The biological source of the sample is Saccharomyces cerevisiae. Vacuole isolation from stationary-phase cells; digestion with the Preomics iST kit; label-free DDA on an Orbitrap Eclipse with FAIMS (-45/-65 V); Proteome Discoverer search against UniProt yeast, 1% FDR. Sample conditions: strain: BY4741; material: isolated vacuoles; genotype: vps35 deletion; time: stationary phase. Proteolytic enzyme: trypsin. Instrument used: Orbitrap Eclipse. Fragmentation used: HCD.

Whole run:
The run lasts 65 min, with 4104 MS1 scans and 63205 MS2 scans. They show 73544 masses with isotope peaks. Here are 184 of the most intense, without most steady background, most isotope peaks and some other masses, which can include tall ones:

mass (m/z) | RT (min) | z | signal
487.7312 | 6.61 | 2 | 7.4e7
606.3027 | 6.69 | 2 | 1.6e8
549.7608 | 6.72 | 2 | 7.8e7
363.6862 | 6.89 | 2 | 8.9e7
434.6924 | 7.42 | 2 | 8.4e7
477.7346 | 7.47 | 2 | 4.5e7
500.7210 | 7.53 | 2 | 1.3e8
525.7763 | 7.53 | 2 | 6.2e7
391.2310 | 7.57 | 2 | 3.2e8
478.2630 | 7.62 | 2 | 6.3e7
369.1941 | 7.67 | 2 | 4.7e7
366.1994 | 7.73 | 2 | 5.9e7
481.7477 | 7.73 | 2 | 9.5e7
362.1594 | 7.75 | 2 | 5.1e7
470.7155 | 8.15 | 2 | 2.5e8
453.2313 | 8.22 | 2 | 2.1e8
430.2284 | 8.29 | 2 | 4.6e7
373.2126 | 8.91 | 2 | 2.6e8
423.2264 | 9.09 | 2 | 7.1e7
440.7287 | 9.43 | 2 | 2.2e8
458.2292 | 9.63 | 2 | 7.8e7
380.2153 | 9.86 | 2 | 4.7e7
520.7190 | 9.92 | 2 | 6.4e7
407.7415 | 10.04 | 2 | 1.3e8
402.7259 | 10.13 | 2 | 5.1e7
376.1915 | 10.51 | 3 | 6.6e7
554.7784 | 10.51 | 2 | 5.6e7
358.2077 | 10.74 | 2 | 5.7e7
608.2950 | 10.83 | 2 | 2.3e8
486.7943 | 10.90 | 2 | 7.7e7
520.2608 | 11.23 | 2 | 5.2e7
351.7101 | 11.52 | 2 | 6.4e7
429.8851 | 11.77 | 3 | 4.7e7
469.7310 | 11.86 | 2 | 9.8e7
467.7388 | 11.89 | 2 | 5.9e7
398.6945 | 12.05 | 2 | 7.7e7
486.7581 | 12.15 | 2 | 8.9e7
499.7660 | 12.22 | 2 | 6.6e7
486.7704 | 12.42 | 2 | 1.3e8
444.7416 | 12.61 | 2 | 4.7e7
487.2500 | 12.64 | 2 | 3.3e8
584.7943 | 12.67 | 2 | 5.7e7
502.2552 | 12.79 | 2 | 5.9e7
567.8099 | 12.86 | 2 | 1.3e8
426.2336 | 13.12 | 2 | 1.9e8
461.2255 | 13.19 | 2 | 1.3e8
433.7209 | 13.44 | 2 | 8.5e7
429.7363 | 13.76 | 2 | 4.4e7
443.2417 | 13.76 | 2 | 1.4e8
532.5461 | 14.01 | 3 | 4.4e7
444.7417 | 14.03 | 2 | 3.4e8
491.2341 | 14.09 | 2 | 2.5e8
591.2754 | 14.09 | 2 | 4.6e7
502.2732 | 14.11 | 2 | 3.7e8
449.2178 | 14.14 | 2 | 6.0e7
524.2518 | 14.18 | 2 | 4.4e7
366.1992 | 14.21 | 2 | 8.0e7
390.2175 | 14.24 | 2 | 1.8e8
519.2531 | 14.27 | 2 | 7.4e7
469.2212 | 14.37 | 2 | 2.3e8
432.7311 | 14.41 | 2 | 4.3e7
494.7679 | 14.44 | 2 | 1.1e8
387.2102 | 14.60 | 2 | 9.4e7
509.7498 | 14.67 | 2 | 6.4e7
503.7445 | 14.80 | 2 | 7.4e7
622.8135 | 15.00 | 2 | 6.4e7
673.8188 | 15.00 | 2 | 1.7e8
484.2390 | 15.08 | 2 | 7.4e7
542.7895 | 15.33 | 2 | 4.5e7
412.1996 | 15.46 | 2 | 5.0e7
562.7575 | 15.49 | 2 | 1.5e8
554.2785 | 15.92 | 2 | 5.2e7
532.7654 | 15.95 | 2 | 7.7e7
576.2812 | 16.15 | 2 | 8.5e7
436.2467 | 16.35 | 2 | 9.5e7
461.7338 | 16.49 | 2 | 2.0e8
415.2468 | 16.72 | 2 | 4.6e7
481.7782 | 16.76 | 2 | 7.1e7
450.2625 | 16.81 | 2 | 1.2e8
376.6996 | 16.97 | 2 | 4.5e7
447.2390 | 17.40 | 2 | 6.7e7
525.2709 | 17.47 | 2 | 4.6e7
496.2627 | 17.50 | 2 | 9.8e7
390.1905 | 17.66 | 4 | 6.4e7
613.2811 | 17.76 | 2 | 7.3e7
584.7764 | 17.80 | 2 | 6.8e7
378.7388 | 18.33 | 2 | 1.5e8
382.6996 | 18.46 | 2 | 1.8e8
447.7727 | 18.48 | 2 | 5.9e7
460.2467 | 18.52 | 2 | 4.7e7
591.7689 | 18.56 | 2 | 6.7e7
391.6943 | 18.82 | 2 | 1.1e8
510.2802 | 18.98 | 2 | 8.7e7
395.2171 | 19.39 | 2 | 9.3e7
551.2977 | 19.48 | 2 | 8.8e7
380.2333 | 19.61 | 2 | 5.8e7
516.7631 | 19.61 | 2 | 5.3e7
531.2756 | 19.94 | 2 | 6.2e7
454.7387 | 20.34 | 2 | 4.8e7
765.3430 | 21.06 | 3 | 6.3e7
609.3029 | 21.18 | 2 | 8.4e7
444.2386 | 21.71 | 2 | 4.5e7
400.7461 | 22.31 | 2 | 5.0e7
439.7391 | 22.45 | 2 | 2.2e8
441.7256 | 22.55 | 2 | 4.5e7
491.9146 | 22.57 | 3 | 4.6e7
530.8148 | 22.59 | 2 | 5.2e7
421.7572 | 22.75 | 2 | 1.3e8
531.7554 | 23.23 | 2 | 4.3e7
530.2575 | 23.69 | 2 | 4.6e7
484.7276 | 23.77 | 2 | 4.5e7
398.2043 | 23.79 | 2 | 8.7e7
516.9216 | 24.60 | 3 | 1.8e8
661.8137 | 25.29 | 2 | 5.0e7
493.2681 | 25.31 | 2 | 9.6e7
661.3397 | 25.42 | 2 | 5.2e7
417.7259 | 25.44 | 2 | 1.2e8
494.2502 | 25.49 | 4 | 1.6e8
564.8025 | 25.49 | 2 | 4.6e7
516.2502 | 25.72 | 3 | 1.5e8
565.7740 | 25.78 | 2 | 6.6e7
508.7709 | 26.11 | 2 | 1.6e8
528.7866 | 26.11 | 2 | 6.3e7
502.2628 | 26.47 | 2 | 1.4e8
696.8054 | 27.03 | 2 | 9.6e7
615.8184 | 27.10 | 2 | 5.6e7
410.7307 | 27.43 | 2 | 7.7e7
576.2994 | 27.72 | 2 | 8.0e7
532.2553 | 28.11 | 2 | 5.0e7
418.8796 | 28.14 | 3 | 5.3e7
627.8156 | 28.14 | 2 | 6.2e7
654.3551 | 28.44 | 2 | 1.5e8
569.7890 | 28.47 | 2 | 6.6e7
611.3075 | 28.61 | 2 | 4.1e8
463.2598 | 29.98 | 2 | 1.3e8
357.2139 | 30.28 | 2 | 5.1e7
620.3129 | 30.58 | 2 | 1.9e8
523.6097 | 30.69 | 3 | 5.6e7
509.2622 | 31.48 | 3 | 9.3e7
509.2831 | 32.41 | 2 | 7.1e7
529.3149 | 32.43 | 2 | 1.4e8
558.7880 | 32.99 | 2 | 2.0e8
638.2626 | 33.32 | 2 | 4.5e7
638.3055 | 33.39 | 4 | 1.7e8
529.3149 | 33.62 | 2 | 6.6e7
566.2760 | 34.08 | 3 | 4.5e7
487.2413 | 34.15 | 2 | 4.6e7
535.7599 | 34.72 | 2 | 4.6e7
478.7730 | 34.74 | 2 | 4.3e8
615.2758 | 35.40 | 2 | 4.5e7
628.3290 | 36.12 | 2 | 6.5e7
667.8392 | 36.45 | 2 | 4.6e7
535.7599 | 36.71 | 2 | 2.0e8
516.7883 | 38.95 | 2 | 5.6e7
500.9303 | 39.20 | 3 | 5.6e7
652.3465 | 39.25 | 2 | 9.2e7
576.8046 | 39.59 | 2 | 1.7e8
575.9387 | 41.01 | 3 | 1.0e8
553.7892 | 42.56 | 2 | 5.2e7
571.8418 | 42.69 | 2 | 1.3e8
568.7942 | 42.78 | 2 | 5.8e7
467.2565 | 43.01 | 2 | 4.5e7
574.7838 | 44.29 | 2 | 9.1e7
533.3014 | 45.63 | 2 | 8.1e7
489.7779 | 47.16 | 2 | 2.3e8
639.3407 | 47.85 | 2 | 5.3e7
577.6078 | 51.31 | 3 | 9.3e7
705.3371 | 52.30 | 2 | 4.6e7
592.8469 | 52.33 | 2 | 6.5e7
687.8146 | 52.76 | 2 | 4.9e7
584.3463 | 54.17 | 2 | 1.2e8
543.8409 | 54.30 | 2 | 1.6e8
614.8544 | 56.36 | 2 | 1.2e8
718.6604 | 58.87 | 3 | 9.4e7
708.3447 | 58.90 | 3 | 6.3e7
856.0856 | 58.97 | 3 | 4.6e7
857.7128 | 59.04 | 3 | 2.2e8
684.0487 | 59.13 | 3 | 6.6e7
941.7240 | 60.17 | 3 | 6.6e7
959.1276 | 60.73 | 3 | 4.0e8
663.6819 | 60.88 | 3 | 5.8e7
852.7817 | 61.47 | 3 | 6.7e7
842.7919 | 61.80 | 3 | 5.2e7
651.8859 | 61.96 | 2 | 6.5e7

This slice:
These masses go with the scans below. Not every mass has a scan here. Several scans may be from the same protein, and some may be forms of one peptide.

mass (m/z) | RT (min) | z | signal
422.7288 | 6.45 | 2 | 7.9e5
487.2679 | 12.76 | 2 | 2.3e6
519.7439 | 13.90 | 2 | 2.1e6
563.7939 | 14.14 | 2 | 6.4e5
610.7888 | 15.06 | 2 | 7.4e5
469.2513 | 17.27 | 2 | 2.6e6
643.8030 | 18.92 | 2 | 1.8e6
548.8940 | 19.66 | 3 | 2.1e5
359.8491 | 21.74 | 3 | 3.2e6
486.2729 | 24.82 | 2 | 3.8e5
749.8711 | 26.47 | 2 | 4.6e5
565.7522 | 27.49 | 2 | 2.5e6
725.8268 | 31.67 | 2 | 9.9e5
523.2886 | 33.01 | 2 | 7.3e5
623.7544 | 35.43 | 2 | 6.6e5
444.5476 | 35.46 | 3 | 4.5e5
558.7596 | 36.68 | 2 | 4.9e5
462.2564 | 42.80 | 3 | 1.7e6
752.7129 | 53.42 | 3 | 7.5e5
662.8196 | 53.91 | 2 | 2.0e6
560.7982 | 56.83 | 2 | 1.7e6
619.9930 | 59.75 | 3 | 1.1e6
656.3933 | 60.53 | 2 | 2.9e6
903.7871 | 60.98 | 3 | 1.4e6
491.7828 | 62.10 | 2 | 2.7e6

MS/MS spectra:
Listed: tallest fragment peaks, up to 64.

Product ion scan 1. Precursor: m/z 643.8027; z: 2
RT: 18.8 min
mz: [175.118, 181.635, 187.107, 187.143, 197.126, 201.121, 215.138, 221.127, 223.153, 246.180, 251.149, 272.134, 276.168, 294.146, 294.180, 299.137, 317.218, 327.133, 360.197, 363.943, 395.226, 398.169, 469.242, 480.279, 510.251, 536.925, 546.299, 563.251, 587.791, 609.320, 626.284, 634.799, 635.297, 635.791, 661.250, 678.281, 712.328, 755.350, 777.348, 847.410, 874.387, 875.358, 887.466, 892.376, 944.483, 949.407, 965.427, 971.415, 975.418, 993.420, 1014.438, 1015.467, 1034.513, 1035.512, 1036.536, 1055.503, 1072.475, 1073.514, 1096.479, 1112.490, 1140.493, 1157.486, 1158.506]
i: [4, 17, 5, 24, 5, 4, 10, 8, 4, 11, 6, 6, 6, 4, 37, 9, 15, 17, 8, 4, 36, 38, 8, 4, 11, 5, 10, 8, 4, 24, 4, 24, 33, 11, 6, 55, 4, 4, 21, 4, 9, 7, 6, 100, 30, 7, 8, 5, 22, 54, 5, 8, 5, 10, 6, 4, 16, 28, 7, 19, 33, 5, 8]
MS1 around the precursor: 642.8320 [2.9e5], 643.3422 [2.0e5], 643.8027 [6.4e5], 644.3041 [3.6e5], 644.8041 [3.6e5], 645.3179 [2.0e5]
Suggested sequence: RDYQDVDTFK, probability 0.99
Source protein: Target of rapamycin complex 1 subunit KOG1 (KOG1, P38873)
Fragment assignments: 272.134 is b2, 276.168 is y2-H2O, 294.180 is y2, 395.226 is y3, 510.251 is y4, 563.251 is b4, 609.320 is y5, 634.799 is p-H2O++, 635.297 is p-H2O++ 13C, 661.250 is b5-NH3, 678.281 is b5, 777.348 is b6, 892.376 is b7, 965.427 is a8, 975.418 is b8-H2O, 993.420 is b8, 1015.467 is y8, 1112.490 is y9-H2O, 1140.493 is b9

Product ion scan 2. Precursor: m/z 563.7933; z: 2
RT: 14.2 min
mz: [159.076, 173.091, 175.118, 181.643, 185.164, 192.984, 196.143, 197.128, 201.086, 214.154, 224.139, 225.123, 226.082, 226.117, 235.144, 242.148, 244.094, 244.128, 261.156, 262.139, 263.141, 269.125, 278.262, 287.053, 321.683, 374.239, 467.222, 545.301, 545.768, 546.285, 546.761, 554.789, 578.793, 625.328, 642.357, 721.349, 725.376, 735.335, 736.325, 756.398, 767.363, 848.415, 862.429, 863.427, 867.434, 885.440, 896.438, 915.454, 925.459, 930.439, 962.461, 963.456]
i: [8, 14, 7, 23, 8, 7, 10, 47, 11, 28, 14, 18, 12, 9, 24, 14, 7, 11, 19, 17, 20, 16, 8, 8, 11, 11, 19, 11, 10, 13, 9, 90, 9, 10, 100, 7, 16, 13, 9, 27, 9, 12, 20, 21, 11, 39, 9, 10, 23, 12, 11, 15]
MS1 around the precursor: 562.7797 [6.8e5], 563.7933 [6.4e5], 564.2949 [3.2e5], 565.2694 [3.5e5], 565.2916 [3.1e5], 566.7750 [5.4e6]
Suggested sequence: QLENPGNINK, probability 0.99
Source protein: General transcriptional corepressor CYC8 (CYC8, P14922)
Fragment assignments: 214.154 is a2, 224.139 is b2-H2O, 225.123 is b2-NH3, 226.082 is EN-H2O internal, 242.148 is b2, 244.094 is EN internal, 244.128 is y2-NH3, 261.156 is y2, 269.125 is NPG internal, 321.683 is y6++, 374.239 is y3, 467.222 is b4-H2O, 545.301 is y5, 554.789 is p-H2O++, 625.328 is y6-NH3, 642.357 is y6, 735.335 is b7-H2O, 736.325 is b7-NH3, 756.398 is y7, 848.415 is b8-H2O, 867.434 is y8-H2O, 885.440 is y8, 962.461 is b9-H2O, 963.456 is b9-NH3

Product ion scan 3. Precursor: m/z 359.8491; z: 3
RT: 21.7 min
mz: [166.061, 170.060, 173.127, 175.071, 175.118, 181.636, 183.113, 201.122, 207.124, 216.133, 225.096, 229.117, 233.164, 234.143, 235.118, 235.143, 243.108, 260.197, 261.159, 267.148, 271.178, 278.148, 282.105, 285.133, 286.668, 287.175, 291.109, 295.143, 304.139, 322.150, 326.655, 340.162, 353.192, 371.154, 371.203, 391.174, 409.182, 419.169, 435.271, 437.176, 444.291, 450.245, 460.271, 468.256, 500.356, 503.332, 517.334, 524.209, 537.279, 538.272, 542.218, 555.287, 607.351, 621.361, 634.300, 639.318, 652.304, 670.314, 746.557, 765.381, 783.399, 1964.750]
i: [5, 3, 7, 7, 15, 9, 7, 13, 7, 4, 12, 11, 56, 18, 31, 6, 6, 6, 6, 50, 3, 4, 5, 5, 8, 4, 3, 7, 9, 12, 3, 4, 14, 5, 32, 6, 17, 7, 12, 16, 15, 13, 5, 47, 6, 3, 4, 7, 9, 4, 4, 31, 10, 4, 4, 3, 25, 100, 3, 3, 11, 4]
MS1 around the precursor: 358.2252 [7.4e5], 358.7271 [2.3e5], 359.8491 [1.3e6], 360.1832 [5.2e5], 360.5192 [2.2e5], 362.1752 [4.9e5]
Suggested sequence: FFIDSPHSK, probability 0.99
Source protein: Vacuolar morphogenesis protein 6 (VAM6, Q07468)
Fragment assignments: 201.122 is ID-CO internal, 207.124 is PH-CO internal, 216.133 is y2-H2O, 225.096 is HS internal, 229.117 is ID internal, 233.164 is FI-CO internal, 234.143 is y2, 235.118 is PH internal, 261.159 is FI internal, 267.148 is a2, 278.148 is y5++, 295.143 is b2, 304.139 is SPH-H2O internal, 322.150 is SPH internal, 326.655 is y6-H2O++, 353.192 is y3-H2O, 371.203 is y3, 409.182 is SPHS internal, 437.176 is DSPH internal, 450.245 is y4-H2O, 468.256 is y4, 537.279 is y5-H2O, 555.287 is y5, 652.304 is y6-H2O, 670.314 is y6, 765.381 is y7-H2O, 783.399 is y7

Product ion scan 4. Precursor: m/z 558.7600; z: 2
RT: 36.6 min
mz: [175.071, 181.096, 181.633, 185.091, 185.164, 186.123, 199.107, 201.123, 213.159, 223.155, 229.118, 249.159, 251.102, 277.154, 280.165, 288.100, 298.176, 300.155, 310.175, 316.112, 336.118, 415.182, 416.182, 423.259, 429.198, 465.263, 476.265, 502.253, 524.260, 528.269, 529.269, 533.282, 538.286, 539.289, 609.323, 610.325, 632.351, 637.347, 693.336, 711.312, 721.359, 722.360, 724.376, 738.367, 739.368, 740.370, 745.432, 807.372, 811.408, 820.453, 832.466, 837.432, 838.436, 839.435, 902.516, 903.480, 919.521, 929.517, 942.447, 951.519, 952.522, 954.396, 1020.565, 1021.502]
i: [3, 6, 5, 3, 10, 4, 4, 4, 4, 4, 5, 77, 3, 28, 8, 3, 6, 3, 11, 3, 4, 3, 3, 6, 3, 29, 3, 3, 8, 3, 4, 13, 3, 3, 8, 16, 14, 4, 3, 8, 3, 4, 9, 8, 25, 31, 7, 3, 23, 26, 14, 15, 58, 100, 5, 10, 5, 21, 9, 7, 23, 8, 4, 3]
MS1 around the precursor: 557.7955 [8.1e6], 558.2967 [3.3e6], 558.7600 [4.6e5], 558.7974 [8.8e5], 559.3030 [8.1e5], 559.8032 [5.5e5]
Suggested sequence: SSMSSLWYR, probability 0.90
Source protein: Vacuolar morphogenesis protein 6 (VAM6, Q07468)
Fragment assignments: 175.071 is b2, 288.100 is b3-H2O, 524.260 is y3, 637.347 is y4, 724.376 is y5, 811.408 is y6, 942.447 is y7
Apparently also in the isolation window: YLVEADLYK, 2+, precursor 557.29. Ions: 277.154 is b2, 310.175 is y2, 423.259 is y3, 538.286 is y4, 609.323 is y5, 738.367 is y6, 837.432 is y7

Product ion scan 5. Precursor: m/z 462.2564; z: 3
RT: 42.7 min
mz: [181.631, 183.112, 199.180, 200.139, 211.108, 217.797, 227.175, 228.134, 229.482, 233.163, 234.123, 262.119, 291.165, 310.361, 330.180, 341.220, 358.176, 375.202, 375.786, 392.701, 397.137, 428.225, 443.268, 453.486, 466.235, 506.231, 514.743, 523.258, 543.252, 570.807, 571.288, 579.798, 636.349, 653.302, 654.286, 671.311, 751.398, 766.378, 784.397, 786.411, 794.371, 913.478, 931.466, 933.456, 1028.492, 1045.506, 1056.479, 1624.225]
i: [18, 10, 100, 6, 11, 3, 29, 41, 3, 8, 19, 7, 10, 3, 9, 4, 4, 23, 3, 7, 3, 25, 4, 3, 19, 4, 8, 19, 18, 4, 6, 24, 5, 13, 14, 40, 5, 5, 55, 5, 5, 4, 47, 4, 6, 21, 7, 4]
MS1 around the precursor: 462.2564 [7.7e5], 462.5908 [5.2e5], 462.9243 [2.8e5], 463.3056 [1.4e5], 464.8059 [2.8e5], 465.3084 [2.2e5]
Suggested sequence: LILNFLQDHGSK, probability 0.99
Source protein: Vacuolar morphogenesis protein 6 (VAM6, Q07468)
Fragment assignments: 199.180 is a2, 200.139 is LN-CO internal, 227.175 is b2, 228.134 is LN internal, 234.123 is NF-CO internal, 262.119 is NF internal, 291.165 is y3, 341.220 is ILN internal, 375.202 is LNF internal, 392.701 is y7++, 428.225 is y4, 466.235 is y8++, 514.743 is y9-NH3++, 523.258 is y9++, 543.252 is y5, 571.288 is y10-NH3++, 579.798 is y10++, 653.302 is y6-H2O, 654.286 is y6-NH3, 671.311 is y6, 766.378 is y7-H2O, 784.397 is y7, 931.466 is y8, 1045.506 is y9

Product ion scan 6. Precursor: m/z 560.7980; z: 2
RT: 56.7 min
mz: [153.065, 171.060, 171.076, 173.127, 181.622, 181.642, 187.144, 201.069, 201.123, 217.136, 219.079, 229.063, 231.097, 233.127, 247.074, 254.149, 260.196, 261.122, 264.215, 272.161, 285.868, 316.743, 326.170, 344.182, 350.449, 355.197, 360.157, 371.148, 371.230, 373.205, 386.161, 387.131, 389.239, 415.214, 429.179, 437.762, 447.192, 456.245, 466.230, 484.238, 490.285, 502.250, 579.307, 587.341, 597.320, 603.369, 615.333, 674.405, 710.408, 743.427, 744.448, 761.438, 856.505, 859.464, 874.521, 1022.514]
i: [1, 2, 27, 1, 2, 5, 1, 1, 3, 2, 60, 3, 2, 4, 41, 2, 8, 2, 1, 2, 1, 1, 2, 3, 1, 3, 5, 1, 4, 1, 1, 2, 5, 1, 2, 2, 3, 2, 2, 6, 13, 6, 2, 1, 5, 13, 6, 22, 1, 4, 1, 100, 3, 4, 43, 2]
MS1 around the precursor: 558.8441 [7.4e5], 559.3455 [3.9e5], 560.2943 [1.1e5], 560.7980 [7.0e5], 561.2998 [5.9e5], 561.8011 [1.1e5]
Suggested sequence: DMISALTELK, probability 0.99
Source protein: Vacuolar morphogenesis protein 6 (VAM6, Q07468)
Fragment assignments: 173.127 is IS-CO internal, 201.123 is IS internal, 219.079 is a2, 229.063 is b2-H2O, 231.097 is TE internal, 247.074 is b2, 254.149 is ISA-H2O internal, 260.196 is y2, 272.161 is ISA internal, 326.170 is LTE-H2O internal, 344.182 is LTE internal, 360.157 is b3, 371.230 is y3-H2O, 373.205 is SALT internal, 389.239 is y3, 415.214 is ALTE internal, 429.179 is b4-H2O, 437.762 is y8++, 447.192 is b4, 490.285 is y4, 603.369 is y5, 674.405 is y6, 743.427 is y7-H2O, 761.438 is y7, 856.505 is y8-H2O, 874.521 is y8

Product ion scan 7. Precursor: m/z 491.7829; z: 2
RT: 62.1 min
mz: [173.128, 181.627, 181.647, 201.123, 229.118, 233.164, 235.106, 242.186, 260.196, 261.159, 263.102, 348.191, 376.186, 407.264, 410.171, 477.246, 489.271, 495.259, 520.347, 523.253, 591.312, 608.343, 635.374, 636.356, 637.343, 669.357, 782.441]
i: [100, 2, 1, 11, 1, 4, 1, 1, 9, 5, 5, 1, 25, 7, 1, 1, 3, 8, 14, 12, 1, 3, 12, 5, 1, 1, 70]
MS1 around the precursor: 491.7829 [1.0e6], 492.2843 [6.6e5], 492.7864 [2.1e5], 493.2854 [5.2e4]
Suggested sequence: SIFDLFIK, probability 0.99
Source protein: Vacuolar morphogenesis protein 6 (VAM6, Q07468)
Fragment assignments: 173.128 is a2, 201.123 is b2, 229.118 is DL internal, 233.164 is IF-CO internal, 235.106 is FD-CO internal, 242.186 is y2-H2O, 260.196 is y2, 261.159 is IF internal, 263.102 is FD internal, 348.191 is b3, 376.186 is IFD internal, 407.264 is y3, 489.271 is IFDL internal, 520.347 is y4, 523.253 is FDLF internal, 635.374 is y5, 782.441 is y6

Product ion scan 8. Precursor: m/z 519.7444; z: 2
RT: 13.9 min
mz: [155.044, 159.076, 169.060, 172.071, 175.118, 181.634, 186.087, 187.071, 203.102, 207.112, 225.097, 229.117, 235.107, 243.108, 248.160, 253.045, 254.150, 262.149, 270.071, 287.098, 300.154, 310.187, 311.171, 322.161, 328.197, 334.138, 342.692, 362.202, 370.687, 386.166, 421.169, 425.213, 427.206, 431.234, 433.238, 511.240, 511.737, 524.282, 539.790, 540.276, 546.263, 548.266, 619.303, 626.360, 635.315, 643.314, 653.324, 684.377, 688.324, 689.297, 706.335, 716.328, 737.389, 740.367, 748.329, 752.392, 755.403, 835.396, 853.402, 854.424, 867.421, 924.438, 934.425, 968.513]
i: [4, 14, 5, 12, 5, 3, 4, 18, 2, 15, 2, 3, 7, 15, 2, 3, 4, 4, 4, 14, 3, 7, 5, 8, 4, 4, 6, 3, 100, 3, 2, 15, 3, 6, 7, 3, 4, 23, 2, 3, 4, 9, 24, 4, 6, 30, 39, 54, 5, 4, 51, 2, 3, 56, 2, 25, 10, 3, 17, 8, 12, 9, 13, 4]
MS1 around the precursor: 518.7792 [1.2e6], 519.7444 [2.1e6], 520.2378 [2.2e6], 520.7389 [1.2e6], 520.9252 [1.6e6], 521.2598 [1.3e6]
Suggested sequence: NGDVEVYSR, probability 0.99
Source protein: Vacuolar morphogenesis protein 6 (VAM6, Q07468)
Fragment assignments: 155.044 is b2-NH3, 172.071 is b2, 175.118 is y1, 262.149 is y2, 270.071 is b3-NH3, 287.098 is b3, 386.166 is b4, 425.213 is y3, 524.282 is y4, 635.315 is y5-H2O, 653.324 is y5, 752.392 is y6, 867.421 is y7, 924.438 is y8
Apparently also in the isolation window: EGIPPDQQR, 2+, precursor 520.26. Ions: 187.071 is b2, 300.154 is b3, 431.234 is y3, 546.263 is y4, 643.314 is y5, 740.367 is y6

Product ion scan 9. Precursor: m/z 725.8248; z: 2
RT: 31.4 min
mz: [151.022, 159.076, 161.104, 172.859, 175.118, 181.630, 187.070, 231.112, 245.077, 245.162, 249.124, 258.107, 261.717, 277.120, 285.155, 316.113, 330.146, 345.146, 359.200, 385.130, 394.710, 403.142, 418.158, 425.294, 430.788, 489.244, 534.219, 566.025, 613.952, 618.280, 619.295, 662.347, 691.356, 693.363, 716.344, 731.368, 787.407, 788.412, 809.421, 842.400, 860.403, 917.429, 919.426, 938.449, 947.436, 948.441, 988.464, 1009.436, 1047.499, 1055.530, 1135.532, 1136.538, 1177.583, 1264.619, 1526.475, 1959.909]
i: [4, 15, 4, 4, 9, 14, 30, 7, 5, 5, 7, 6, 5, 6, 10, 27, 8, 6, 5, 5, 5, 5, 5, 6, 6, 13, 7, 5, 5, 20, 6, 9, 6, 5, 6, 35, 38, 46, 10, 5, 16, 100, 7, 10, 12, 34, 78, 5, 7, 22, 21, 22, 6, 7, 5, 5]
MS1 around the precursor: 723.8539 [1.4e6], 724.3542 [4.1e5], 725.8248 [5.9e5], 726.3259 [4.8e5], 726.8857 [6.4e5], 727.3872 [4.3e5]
Suggested sequence: GEEFAGELENAER, probability 0.99
Source protein: Probable DNA-binding protein SNT1 (SNT1, P25357)
Fragment assignments: 159.076 is a2, 175.118 is y1, 187.070 is b2, 258.107 is AGE internal, 316.113 is b3, 489.244 is y4, 534.219 is b5, 618.280 is y5, 731.368 is y6, 842.400 is y7-H2O, 860.403 is y7, 917.429 is y8, 988.464 is y9, 1135.532 is y10, 1136.538 is y10 13C
Apparently also in the isolation window: GTDEVC(+57.02)PPSFPSR, 2+, precursor 724.83. Ions: 359.200 is y3, 403.142 is b4, 787.407 is y7, 947.436 is y8

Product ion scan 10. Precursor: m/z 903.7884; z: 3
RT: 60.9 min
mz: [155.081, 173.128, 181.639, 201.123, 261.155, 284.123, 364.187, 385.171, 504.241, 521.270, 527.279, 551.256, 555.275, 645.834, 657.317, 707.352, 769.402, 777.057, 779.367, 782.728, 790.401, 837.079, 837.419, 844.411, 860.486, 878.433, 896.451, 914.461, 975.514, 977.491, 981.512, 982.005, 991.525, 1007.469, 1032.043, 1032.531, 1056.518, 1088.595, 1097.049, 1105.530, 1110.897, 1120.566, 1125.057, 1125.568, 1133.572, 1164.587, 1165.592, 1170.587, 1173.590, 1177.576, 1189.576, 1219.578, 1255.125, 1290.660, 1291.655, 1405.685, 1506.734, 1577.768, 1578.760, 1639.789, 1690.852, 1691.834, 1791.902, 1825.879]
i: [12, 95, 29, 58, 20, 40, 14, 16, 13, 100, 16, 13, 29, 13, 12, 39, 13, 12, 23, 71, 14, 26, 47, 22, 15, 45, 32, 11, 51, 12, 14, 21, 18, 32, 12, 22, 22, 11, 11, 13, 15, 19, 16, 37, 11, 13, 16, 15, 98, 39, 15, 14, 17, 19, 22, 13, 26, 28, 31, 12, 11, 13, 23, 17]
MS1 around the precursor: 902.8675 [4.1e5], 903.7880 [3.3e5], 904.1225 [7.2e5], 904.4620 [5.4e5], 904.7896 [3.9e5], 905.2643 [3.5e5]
Suggested sequence: SIYPGETGITLATDLGIYHWPYNK, probability 0.99
Source protein: Vacuolar morphogenesis protein 6 (VAM6, Q07468)
Fragment assignments: 155.081 is PG internal, 173.128 is a2, 201.123 is b2, 261.155 is y2, 284.123 is PGE internal, 364.187 is b3, 385.171 is PGET internal, 504.241 is y7++, 521.270 is y4, 555.275 is PGETGI internal, 645.834 is y10++, 707.352 is y5, 782.728 is y21+++, 837.079 is y22+++, 837.419 is y14-NH3++, 844.411 is y6, 896.451 is y15++, 981.512 is y17++, 982.005 is y17++ 13C, 1007.469 is y7, 1032.043 is y18++, 1120.566 is y8, 1125.057 is y20++, 1125.568 is y20++ 13C, 1164.587 is y21-H2O++, 1173.590 is y21++, 1177.576 is y9, 1255.125 is y22++, 1290.660 is y10, 1291.655 is y10 13C, 1405.685 is y11, 1506.734 is y12, 1577.768 is y13, 1578.760 is y13 13C, 1690.852 is y14, 1791.902 is y15

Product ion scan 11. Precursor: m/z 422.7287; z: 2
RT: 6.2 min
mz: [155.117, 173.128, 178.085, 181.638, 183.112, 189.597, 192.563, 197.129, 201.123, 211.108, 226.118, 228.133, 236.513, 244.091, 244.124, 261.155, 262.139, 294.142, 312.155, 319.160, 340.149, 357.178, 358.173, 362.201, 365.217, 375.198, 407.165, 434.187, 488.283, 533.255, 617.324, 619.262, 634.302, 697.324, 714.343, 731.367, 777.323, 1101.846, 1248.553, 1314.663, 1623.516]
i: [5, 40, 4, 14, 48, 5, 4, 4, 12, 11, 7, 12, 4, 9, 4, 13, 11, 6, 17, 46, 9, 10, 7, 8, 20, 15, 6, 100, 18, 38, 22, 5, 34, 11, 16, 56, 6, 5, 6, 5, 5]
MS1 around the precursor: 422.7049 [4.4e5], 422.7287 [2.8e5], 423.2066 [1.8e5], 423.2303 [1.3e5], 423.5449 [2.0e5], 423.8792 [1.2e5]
Suggested sequence: INELNNK, probability 0.99
Source protein: Vacuolar morphogenesis protein 6 (VAM6, Q07468) (or a close relative)
Fragment assignments: 211.108 is b2-NH3, 228.133 is b2, 261.155 is y2, 340.149 is b3-NH3, 357.178 is b3, 358.173 is y3-NH3, 375.198 is y3, 488.283 is y4, 617.324 is y5, 714.343 is y6-NH3, 731.367 is y6

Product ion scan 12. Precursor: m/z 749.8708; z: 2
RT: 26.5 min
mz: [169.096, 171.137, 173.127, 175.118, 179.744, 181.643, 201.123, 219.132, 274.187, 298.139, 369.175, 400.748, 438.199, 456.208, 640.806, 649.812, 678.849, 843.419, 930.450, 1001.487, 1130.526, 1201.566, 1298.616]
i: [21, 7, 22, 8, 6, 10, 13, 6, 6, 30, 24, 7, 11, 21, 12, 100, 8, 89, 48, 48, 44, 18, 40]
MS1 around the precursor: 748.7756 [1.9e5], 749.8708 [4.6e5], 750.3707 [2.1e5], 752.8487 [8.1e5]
Suggested sequence: TVPAEASPVEDEVR, probability 0.99
Source protein: General transcriptional corepressor CYC8 (CYC8, P14922)
Fragment assignments: 169.096 is PA internal, 173.127 is a2, 175.118 is y1, 201.123 is b2, 274.187 is y2, 298.139 is PAE internal, 369.175 is PAEA internal, 456.208 is PAEAS internal, 640.806 is y12-H2O++, 649.812 is y12++, 843.419 is y7, 930.450 is y8, 1001.487 is y9, 1130.526 is y10, 1201.566 is y11, 1298.616 is y12

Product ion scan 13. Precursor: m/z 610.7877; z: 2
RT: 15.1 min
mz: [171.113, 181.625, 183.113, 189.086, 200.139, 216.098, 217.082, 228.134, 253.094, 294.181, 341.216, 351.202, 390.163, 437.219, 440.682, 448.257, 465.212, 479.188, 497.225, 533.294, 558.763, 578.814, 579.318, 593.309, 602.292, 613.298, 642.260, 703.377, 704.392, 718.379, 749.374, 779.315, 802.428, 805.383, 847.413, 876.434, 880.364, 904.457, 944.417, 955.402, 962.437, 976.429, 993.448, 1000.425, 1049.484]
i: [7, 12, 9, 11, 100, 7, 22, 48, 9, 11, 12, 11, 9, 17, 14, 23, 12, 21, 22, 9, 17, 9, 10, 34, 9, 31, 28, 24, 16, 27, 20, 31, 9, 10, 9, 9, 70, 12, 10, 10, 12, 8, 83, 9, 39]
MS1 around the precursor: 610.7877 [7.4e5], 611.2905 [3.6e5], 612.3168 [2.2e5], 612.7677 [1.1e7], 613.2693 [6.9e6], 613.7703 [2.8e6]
Suggested sequence: NIITHYN(+0.98)C(+57.02)GK, probability 0.95
Source protein: Vacuolar morphogenesis protein 6 (VAM6, Q07468)
Fragment assignments: 200.139 is a2, 228.134 is b2, 341.216 is b3, 390.163 is y6++, 440.682 is y7++, 479.188 is y4, 497.225 is y8++, 579.318 is b5, 642.260 is y5, 779.315 is y6, 880.364 is y7, 976.429 is y8-NH3, 993.448 is y8, 1000.425 is b8-NH3

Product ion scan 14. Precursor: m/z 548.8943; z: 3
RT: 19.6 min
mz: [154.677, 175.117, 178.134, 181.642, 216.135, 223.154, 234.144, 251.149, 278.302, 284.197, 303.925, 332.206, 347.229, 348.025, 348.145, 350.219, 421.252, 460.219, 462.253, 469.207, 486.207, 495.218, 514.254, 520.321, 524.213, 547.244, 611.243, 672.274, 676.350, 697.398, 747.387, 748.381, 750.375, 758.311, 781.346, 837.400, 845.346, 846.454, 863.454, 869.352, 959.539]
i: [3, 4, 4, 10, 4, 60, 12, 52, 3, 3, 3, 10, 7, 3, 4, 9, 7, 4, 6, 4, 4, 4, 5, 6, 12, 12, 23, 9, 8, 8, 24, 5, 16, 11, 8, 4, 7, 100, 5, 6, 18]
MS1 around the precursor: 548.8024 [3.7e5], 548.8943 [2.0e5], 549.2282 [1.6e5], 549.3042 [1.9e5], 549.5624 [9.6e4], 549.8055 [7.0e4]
Suggested sequence: NSHFDAQSFSSM(+15.99)DR, probability 0.99
Source protein: Vacuolar morphogenesis protein 6 (VAM6, Q07468)
Fragment assignments: 175.117 is y1, 486.207 is b4, 524.213 is y4, 547.244 is y5-CH4SO, 611.243 is y5, 672.274 is b6, 758.311 is y6, 781.346 is y7-CH4SO, 845.346 is y7, 869.352 is b8-H2O

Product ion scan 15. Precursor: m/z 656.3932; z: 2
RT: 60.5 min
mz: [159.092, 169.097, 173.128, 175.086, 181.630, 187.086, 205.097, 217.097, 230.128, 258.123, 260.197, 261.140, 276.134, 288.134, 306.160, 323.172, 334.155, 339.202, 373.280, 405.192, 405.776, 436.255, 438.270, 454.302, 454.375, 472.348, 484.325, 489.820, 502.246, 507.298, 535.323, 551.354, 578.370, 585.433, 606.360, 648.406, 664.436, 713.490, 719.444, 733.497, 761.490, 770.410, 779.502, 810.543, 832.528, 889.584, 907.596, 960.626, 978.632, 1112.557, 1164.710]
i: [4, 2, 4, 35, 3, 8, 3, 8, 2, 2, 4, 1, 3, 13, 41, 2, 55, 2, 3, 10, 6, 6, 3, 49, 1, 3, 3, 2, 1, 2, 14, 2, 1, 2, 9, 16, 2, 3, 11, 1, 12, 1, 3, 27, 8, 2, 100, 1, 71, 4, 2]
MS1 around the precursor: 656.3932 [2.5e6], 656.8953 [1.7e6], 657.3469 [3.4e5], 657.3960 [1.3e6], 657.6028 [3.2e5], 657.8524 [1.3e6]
Suggested sequence: FWAPPQLVILK, probability 0.99
Source protein: Vacuolar morphogenesis protein 6 (VAM6, Q07468)
Fragment assignments: 159.092 is imm. W, 169.097 is AP internal, 230.128 is WA-CO internal, 258.123 is WA internal, 260.197 is y2, 306.160 is a2, 323.172 is PPQ internal, 334.155 is b2, 339.202 is PQL internal, 373.280 is y3, 405.192 is b3, 405.776 is y7++, 436.255 is PPQL internal, 438.270 is PQLV internal, 454.302 is y8++, 472.348 is y4, 489.820 is y9++, 502.246 is b4, 535.323 is PPQLV internal, 551.354 is PQLVI internal, 585.433 is y5, 648.406 is PPQLVI internal, 664.436 is PQLVIL internal, 713.490 is y6, 810.543 is y7, 907.596 is y8, 978.632 is y9, 1164.710 is y10

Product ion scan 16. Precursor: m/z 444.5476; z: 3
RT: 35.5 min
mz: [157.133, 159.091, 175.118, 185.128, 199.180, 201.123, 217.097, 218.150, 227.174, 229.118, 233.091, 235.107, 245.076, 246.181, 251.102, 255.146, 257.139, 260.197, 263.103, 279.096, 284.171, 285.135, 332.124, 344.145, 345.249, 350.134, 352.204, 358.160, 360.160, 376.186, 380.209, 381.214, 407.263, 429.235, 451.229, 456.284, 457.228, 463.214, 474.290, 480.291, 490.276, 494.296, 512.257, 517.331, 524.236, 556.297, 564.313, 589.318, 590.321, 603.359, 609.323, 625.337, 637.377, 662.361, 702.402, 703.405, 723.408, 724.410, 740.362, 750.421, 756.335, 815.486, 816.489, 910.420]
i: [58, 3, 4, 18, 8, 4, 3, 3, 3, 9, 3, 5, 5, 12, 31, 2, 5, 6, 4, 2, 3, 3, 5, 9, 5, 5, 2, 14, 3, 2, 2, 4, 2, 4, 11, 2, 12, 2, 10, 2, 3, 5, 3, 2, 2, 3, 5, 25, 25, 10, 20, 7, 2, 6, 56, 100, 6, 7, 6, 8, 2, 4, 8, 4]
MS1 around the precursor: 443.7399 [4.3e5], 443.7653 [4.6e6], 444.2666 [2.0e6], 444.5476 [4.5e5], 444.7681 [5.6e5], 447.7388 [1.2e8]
Suggested sequence: GINHC(+57.02)WLFER, probability 0.90
Source protein: Vacuolar morphogenesis protein 6 (VAM6, Q07468)
Fragment assignments: 159.091 is imm. W, 175.118 is y1, 451.229 is y3, 524.236 is y7++, 564.313 is y4, 910.420 is y6

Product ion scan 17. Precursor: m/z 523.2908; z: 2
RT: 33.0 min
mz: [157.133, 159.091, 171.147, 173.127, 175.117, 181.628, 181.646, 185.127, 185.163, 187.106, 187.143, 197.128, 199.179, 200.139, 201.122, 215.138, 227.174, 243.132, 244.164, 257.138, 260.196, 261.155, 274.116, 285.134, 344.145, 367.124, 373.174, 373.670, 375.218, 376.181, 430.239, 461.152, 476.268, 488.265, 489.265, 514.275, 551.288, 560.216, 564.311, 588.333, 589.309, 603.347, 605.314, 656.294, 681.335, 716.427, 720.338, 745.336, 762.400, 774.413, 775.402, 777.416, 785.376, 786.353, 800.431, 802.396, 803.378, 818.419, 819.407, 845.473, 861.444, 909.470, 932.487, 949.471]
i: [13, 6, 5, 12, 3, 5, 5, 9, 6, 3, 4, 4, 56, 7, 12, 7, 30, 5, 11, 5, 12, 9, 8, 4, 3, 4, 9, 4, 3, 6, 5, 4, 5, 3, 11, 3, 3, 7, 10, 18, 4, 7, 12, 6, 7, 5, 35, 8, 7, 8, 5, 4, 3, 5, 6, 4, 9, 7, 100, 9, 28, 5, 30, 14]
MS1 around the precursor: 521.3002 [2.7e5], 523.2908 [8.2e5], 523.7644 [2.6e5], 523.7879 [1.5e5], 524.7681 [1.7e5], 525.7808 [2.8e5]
Suggested sequence: LLVDETDLK, probability 0.99
Source protein: Probable DNA-binding protein SNT1 (SNT1, P25357)
Fragment assignments: 199.179 is a2, 227.174 is b2, 260.196 is y2, 344.145 is VDE internal, 375.218 is y3, 461.152 is DETD internal, 476.268 is y4, 605.314 is y5, 720.338 is y6, 819.407 is y7, 932.487 is y8

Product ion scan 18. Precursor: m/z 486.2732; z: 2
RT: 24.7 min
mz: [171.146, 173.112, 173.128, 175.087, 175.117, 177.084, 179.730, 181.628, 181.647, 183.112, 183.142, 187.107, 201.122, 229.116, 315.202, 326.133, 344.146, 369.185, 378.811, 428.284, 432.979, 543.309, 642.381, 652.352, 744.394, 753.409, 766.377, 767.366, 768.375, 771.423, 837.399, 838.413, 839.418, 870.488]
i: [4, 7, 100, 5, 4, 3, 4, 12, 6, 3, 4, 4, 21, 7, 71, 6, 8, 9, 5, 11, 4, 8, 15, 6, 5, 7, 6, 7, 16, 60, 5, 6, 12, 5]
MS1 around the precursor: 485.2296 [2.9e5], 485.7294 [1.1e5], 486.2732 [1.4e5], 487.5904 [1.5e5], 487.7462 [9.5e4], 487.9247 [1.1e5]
Suggested sequence: TVEVDIPAK, probability 0.99
Source protein: Target of rapamycin complex 1 subunit KOG1 (KOG1, P38873)
Fragment assignments: 173.128 is a2, 183.112 is b2-H2O, 201.122 is b2, 229.116 is VE internal, 315.202 is y3, 326.133 is EVD-H2O internal, 344.146 is EVD internal, 428.284 is y4, 543.309 is y5, 642.381 is y6, 753.409 is y7-H2O, 771.423 is y7, 870.488 is y8

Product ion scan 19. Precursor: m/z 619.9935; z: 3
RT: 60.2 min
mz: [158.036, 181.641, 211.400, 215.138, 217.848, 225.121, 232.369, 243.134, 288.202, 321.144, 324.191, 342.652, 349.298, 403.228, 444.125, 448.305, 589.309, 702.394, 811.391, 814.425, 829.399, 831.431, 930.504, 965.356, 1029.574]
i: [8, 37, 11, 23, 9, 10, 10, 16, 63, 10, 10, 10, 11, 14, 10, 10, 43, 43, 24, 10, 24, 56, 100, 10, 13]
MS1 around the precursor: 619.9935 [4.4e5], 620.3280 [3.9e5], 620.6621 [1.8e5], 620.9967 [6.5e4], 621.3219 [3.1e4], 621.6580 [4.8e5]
Suggested sequence: ELVSGATNGVVELWDIR, probability 0.99
Source protein: Target of rapamycin complex 1 subunit KOG1 (KOG1, P38873)
Fragment assignments: 215.138 is a2, 225.121 is b2-H2O, 243.134 is b2, 288.202 is y2, 324.191 is b3-H2O, 403.228 is y3, 589.309 is y4, 702.394 is y5, 811.391 is b9-H2O, 829.399 is b9, 831.431 is y6, 930.504 is y7, 1029.574 is y8

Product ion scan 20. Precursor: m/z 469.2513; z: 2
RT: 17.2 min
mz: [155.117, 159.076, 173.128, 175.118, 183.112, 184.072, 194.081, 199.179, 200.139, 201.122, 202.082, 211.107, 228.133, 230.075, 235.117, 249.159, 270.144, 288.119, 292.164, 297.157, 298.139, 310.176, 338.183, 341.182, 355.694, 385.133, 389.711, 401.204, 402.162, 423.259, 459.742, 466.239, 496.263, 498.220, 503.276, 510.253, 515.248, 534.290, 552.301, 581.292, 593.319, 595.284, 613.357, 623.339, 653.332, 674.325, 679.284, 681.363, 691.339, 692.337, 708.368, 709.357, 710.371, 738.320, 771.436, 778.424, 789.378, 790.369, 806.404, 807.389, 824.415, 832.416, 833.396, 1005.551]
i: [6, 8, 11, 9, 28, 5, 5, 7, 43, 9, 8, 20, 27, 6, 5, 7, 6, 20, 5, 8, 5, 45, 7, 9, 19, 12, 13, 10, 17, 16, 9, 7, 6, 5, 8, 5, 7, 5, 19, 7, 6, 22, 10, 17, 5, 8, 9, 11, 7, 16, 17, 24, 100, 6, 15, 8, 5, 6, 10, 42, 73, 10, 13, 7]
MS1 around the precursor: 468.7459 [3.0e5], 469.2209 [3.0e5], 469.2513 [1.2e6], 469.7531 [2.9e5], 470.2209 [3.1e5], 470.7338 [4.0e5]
Suggested sequence: LNSAEIYK, probability 0.99
Source protein: Vacuolar morphogenesis protein 6 (VAM6, Q07468)
Fragment assignments: 159.076 is SA internal, 184.072 is NS-H2O internal, 200.139 is a2, 202.082 is NS internal, 211.107 is b2-NH3, 228.133 is b2, 288.119 is SAE internal, 292.164 is y2-H2O, 297.157 is b3-H2O, 298.139 is b3-NH3, 310.176 is y2, 401.204 is SAEI internal, 402.162 is NSAE internal, 423.259 is y3, 498.220 is b5-NH3, 515.248 is b5, 534.290 is y4-H2O, 552.301 is y4, 623.339 is y5, 710.371 is y6, 806.404 is y7-H2O, 807.389 is y7-NH3, 824.415 is y7

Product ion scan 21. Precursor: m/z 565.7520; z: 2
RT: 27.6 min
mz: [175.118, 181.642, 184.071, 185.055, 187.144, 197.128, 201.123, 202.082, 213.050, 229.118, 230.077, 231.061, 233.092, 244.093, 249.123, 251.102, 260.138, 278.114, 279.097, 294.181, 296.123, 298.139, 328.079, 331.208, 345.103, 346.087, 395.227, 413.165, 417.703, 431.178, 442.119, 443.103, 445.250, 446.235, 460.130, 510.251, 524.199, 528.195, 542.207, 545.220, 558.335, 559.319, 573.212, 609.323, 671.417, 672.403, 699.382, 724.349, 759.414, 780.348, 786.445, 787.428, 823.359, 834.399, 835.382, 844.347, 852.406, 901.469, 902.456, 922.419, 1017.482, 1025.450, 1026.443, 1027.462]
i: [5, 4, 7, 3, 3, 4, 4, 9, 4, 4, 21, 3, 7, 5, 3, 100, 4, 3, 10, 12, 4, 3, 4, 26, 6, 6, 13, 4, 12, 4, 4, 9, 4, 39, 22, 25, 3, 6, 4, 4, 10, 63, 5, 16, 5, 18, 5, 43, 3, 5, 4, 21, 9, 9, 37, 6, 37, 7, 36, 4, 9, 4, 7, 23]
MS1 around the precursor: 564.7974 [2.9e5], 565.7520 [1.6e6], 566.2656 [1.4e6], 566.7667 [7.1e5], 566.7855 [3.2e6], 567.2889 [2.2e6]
Against scan 1, the neutral mass is about 156.10 Da lighter. Shared peaks include scan 1's y2, y3, y4 and y5.
Suggested sequence: DYQDVDTFK, probability 0.99
Source protein: Target of rapamycin complex 1 subunit KOG1 (KOG1, P38873)
Fragment assignments: 251.102 is a2, 279.097 is b2, 294.181 is y2, 395.227 is y3, 417.703 is y7-H2O++, 431.178 is DVDT internal, 510.251 is y4, 609.323 is y5, 724.349 is y6, 834.399 is y7-H2O, 835.382 is y7-NH3, 852.406 is y7
Apparently also in the isolation window: NDDDIINGVR, 2+, precursor 565.77. Ions: 175.118 is y1, 230.077 is b2, 331.208 is y3, 345.103 is b3, 445.250 is y4, 460.130 is b4, 558.335 is y5, 573.212 is b5, 671.417 is y6, 786.445 is y7, 901.469 is y8

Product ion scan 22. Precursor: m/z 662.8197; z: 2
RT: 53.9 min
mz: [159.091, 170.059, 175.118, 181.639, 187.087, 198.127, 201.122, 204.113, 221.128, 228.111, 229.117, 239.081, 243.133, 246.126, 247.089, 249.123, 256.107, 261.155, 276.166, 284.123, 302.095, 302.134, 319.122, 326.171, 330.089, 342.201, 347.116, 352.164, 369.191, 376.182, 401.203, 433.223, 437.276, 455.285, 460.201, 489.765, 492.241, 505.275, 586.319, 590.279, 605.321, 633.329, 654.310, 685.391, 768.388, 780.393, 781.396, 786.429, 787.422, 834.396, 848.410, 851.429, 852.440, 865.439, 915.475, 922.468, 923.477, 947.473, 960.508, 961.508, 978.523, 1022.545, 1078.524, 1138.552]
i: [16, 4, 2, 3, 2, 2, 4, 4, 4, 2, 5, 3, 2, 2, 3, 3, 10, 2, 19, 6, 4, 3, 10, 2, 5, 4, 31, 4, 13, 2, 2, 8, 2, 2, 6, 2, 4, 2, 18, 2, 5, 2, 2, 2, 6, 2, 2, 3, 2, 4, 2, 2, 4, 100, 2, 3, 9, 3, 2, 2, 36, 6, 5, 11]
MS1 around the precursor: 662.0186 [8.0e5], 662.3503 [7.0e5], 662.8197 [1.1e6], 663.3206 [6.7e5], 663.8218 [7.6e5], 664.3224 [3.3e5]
Suggested sequence: WC(+57.02)LPYLTDTR, probability 0.99
Source protein: Vacuolar morphogenesis protein 6 (VAM6, Q07468)
Fragment assignments: 159.091 is imm. W, 175.118 is y1, 276.166 is y2, 319.122 is a2, 347.116 is b2, 376.182 is y6-NH3++, 433.223 is y7++, 460.201 is b3, 489.765 is y8++, 492.241 is y4, 590.279 is PYLTD internal, 605.321 is y5, 654.310 is p-NH3++, 768.388 is y6, 848.410 is y7-NH3, 865.439 is y7, 960.508 is y8-H2O, 961.508 is y8-H2O 13C, 978.523 is y8, 1138.552 is y9
Apparently also in the isolation window: EVIIVESGELETVPLDNK, 3+, precursor 662.02. Ions: 229.117 is b2, 261.155 is y2, 342.201 is b3, 455.285 is b4, 586.319 is y5, 786.429 is y7, 915.475 is y8

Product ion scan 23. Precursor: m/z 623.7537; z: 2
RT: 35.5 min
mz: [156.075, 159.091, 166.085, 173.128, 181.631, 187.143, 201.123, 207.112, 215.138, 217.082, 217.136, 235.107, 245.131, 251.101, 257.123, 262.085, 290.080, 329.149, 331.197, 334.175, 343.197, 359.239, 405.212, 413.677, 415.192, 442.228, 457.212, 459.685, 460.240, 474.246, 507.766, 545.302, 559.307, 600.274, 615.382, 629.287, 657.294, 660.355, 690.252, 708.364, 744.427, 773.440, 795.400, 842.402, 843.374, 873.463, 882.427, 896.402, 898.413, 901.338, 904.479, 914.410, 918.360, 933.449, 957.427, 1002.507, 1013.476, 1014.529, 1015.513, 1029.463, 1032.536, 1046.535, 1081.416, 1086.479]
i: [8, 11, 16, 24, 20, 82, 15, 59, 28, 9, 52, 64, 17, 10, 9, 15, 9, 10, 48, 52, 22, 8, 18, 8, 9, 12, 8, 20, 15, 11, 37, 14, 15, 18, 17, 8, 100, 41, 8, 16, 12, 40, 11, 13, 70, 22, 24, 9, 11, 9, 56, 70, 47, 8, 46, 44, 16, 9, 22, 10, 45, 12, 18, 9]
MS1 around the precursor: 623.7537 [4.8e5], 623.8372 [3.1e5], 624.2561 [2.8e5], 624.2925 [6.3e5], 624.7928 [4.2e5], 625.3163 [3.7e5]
Suggested sequence: C(+57.02)EDERIDYF, probability 0.90
Source protein: Target of rapamycin complex 1 subunit KOG1 (KOG1, P38873)
Fragment assignments: 166.085 is y1, 262.085 is a2, 290.080 is b2, 329.149 is y2, 459.685 is b7++, 690.252 is b5, 842.402 is y6, 901.338 is b7-NH3, 918.360 is b7, 957.427 is y7, 1081.416 is b8, 1086.479 is y8
Apparently also in the isolation window: TLQMLTVEPSK, 2+, precursor 623.84. Ions: 215.138 is b2, 331.197 is y3, 343.197 is b3, 460.240 is y4, 559.307 is y5, 660.355 is y6, 773.440 is y7, 904.479 is y8, 1032.536 is y9

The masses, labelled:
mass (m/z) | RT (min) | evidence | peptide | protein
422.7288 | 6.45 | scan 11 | INELNNK | VAM6 (or a close relative)
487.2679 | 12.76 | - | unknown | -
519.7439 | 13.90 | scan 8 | NGDVEVYSR | VAM6
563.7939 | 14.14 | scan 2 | QLENPGNINK | CYC8
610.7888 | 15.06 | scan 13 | NIITHYN(+0.98)C(+57.02)GK | VAM6
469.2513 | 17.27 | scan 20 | LNSAEIYK | VAM6
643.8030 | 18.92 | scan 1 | RDYQDVDTFK | KOG1
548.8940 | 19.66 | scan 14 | NSHFDAQSFSSM(+15.99)DR | VAM6
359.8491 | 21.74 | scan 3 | FFIDSPHSK | VAM6
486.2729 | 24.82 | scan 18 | TVEVDIPAK | KOG1
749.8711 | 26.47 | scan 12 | TVPAEASPVEDEVR | CYC8
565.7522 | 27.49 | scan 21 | DYQDVDTFK | KOG1
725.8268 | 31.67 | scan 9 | GEEFAGELENAER | SNT1
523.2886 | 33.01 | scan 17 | LLVDETDLK | SNT1
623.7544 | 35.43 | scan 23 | C(+57.02)EDERIDYF | KOG1
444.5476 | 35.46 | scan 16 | GINHC(+57.02)WLFER | VAM6
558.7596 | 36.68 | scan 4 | SSMSSLWYR | VAM6
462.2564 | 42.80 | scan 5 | LILNFLQDHGSK | VAM6
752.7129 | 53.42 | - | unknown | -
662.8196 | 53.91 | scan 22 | WC(+57.02)LPYLTDTR | VAM6
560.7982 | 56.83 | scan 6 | DMISALTELK | VAM6
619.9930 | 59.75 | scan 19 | ELVSGATNGVVELWDIR | KOG1
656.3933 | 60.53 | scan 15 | FWAPPQLVILK | VAM6
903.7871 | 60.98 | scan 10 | SIYPGETGITLATDLGIYHWPYNK | VAM6
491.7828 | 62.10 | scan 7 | SIFDLFIK | VAM6

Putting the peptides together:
- Scans 1, 18, 19, 21 and 23: 5 peptides of Target of rapamycin complex 1 subunit KOG1 (KOG1, P38873). These scans cover residues 1284-1293, 1342-1350, 1417-1433 and 1549-1557 of its 1557 residues.
- Scans 2 and 12: 2 peptides of General transcriptional corepressor CYC8 (CYC8, P14922). These scans cover residues 411-420 and 860-873 of its 966 residues.
- Scans 3, 4, 5, 6, 7, 8, 10, 11, 13, 14, 15, 16, 20 and 22: 14 peptides of Vacuolar morphogenesis protein 6 (VAM6, Q07468). These scans cover residues 33-41, 107-116, 165-188, 205-214, 228-241, 246-254, 415-423, 484-502, 544-553, 903-922, 1009-1018 and 1043-1049 of its 1049 residues. 1 of the peptides could also come from a close relative.
- Scans 9 and 17: 2 peptides of Probable DNA-binding protein SNT1 (SNT1, P25357). These scans cover residues 808-820 and 941-949 of its 1226 residues.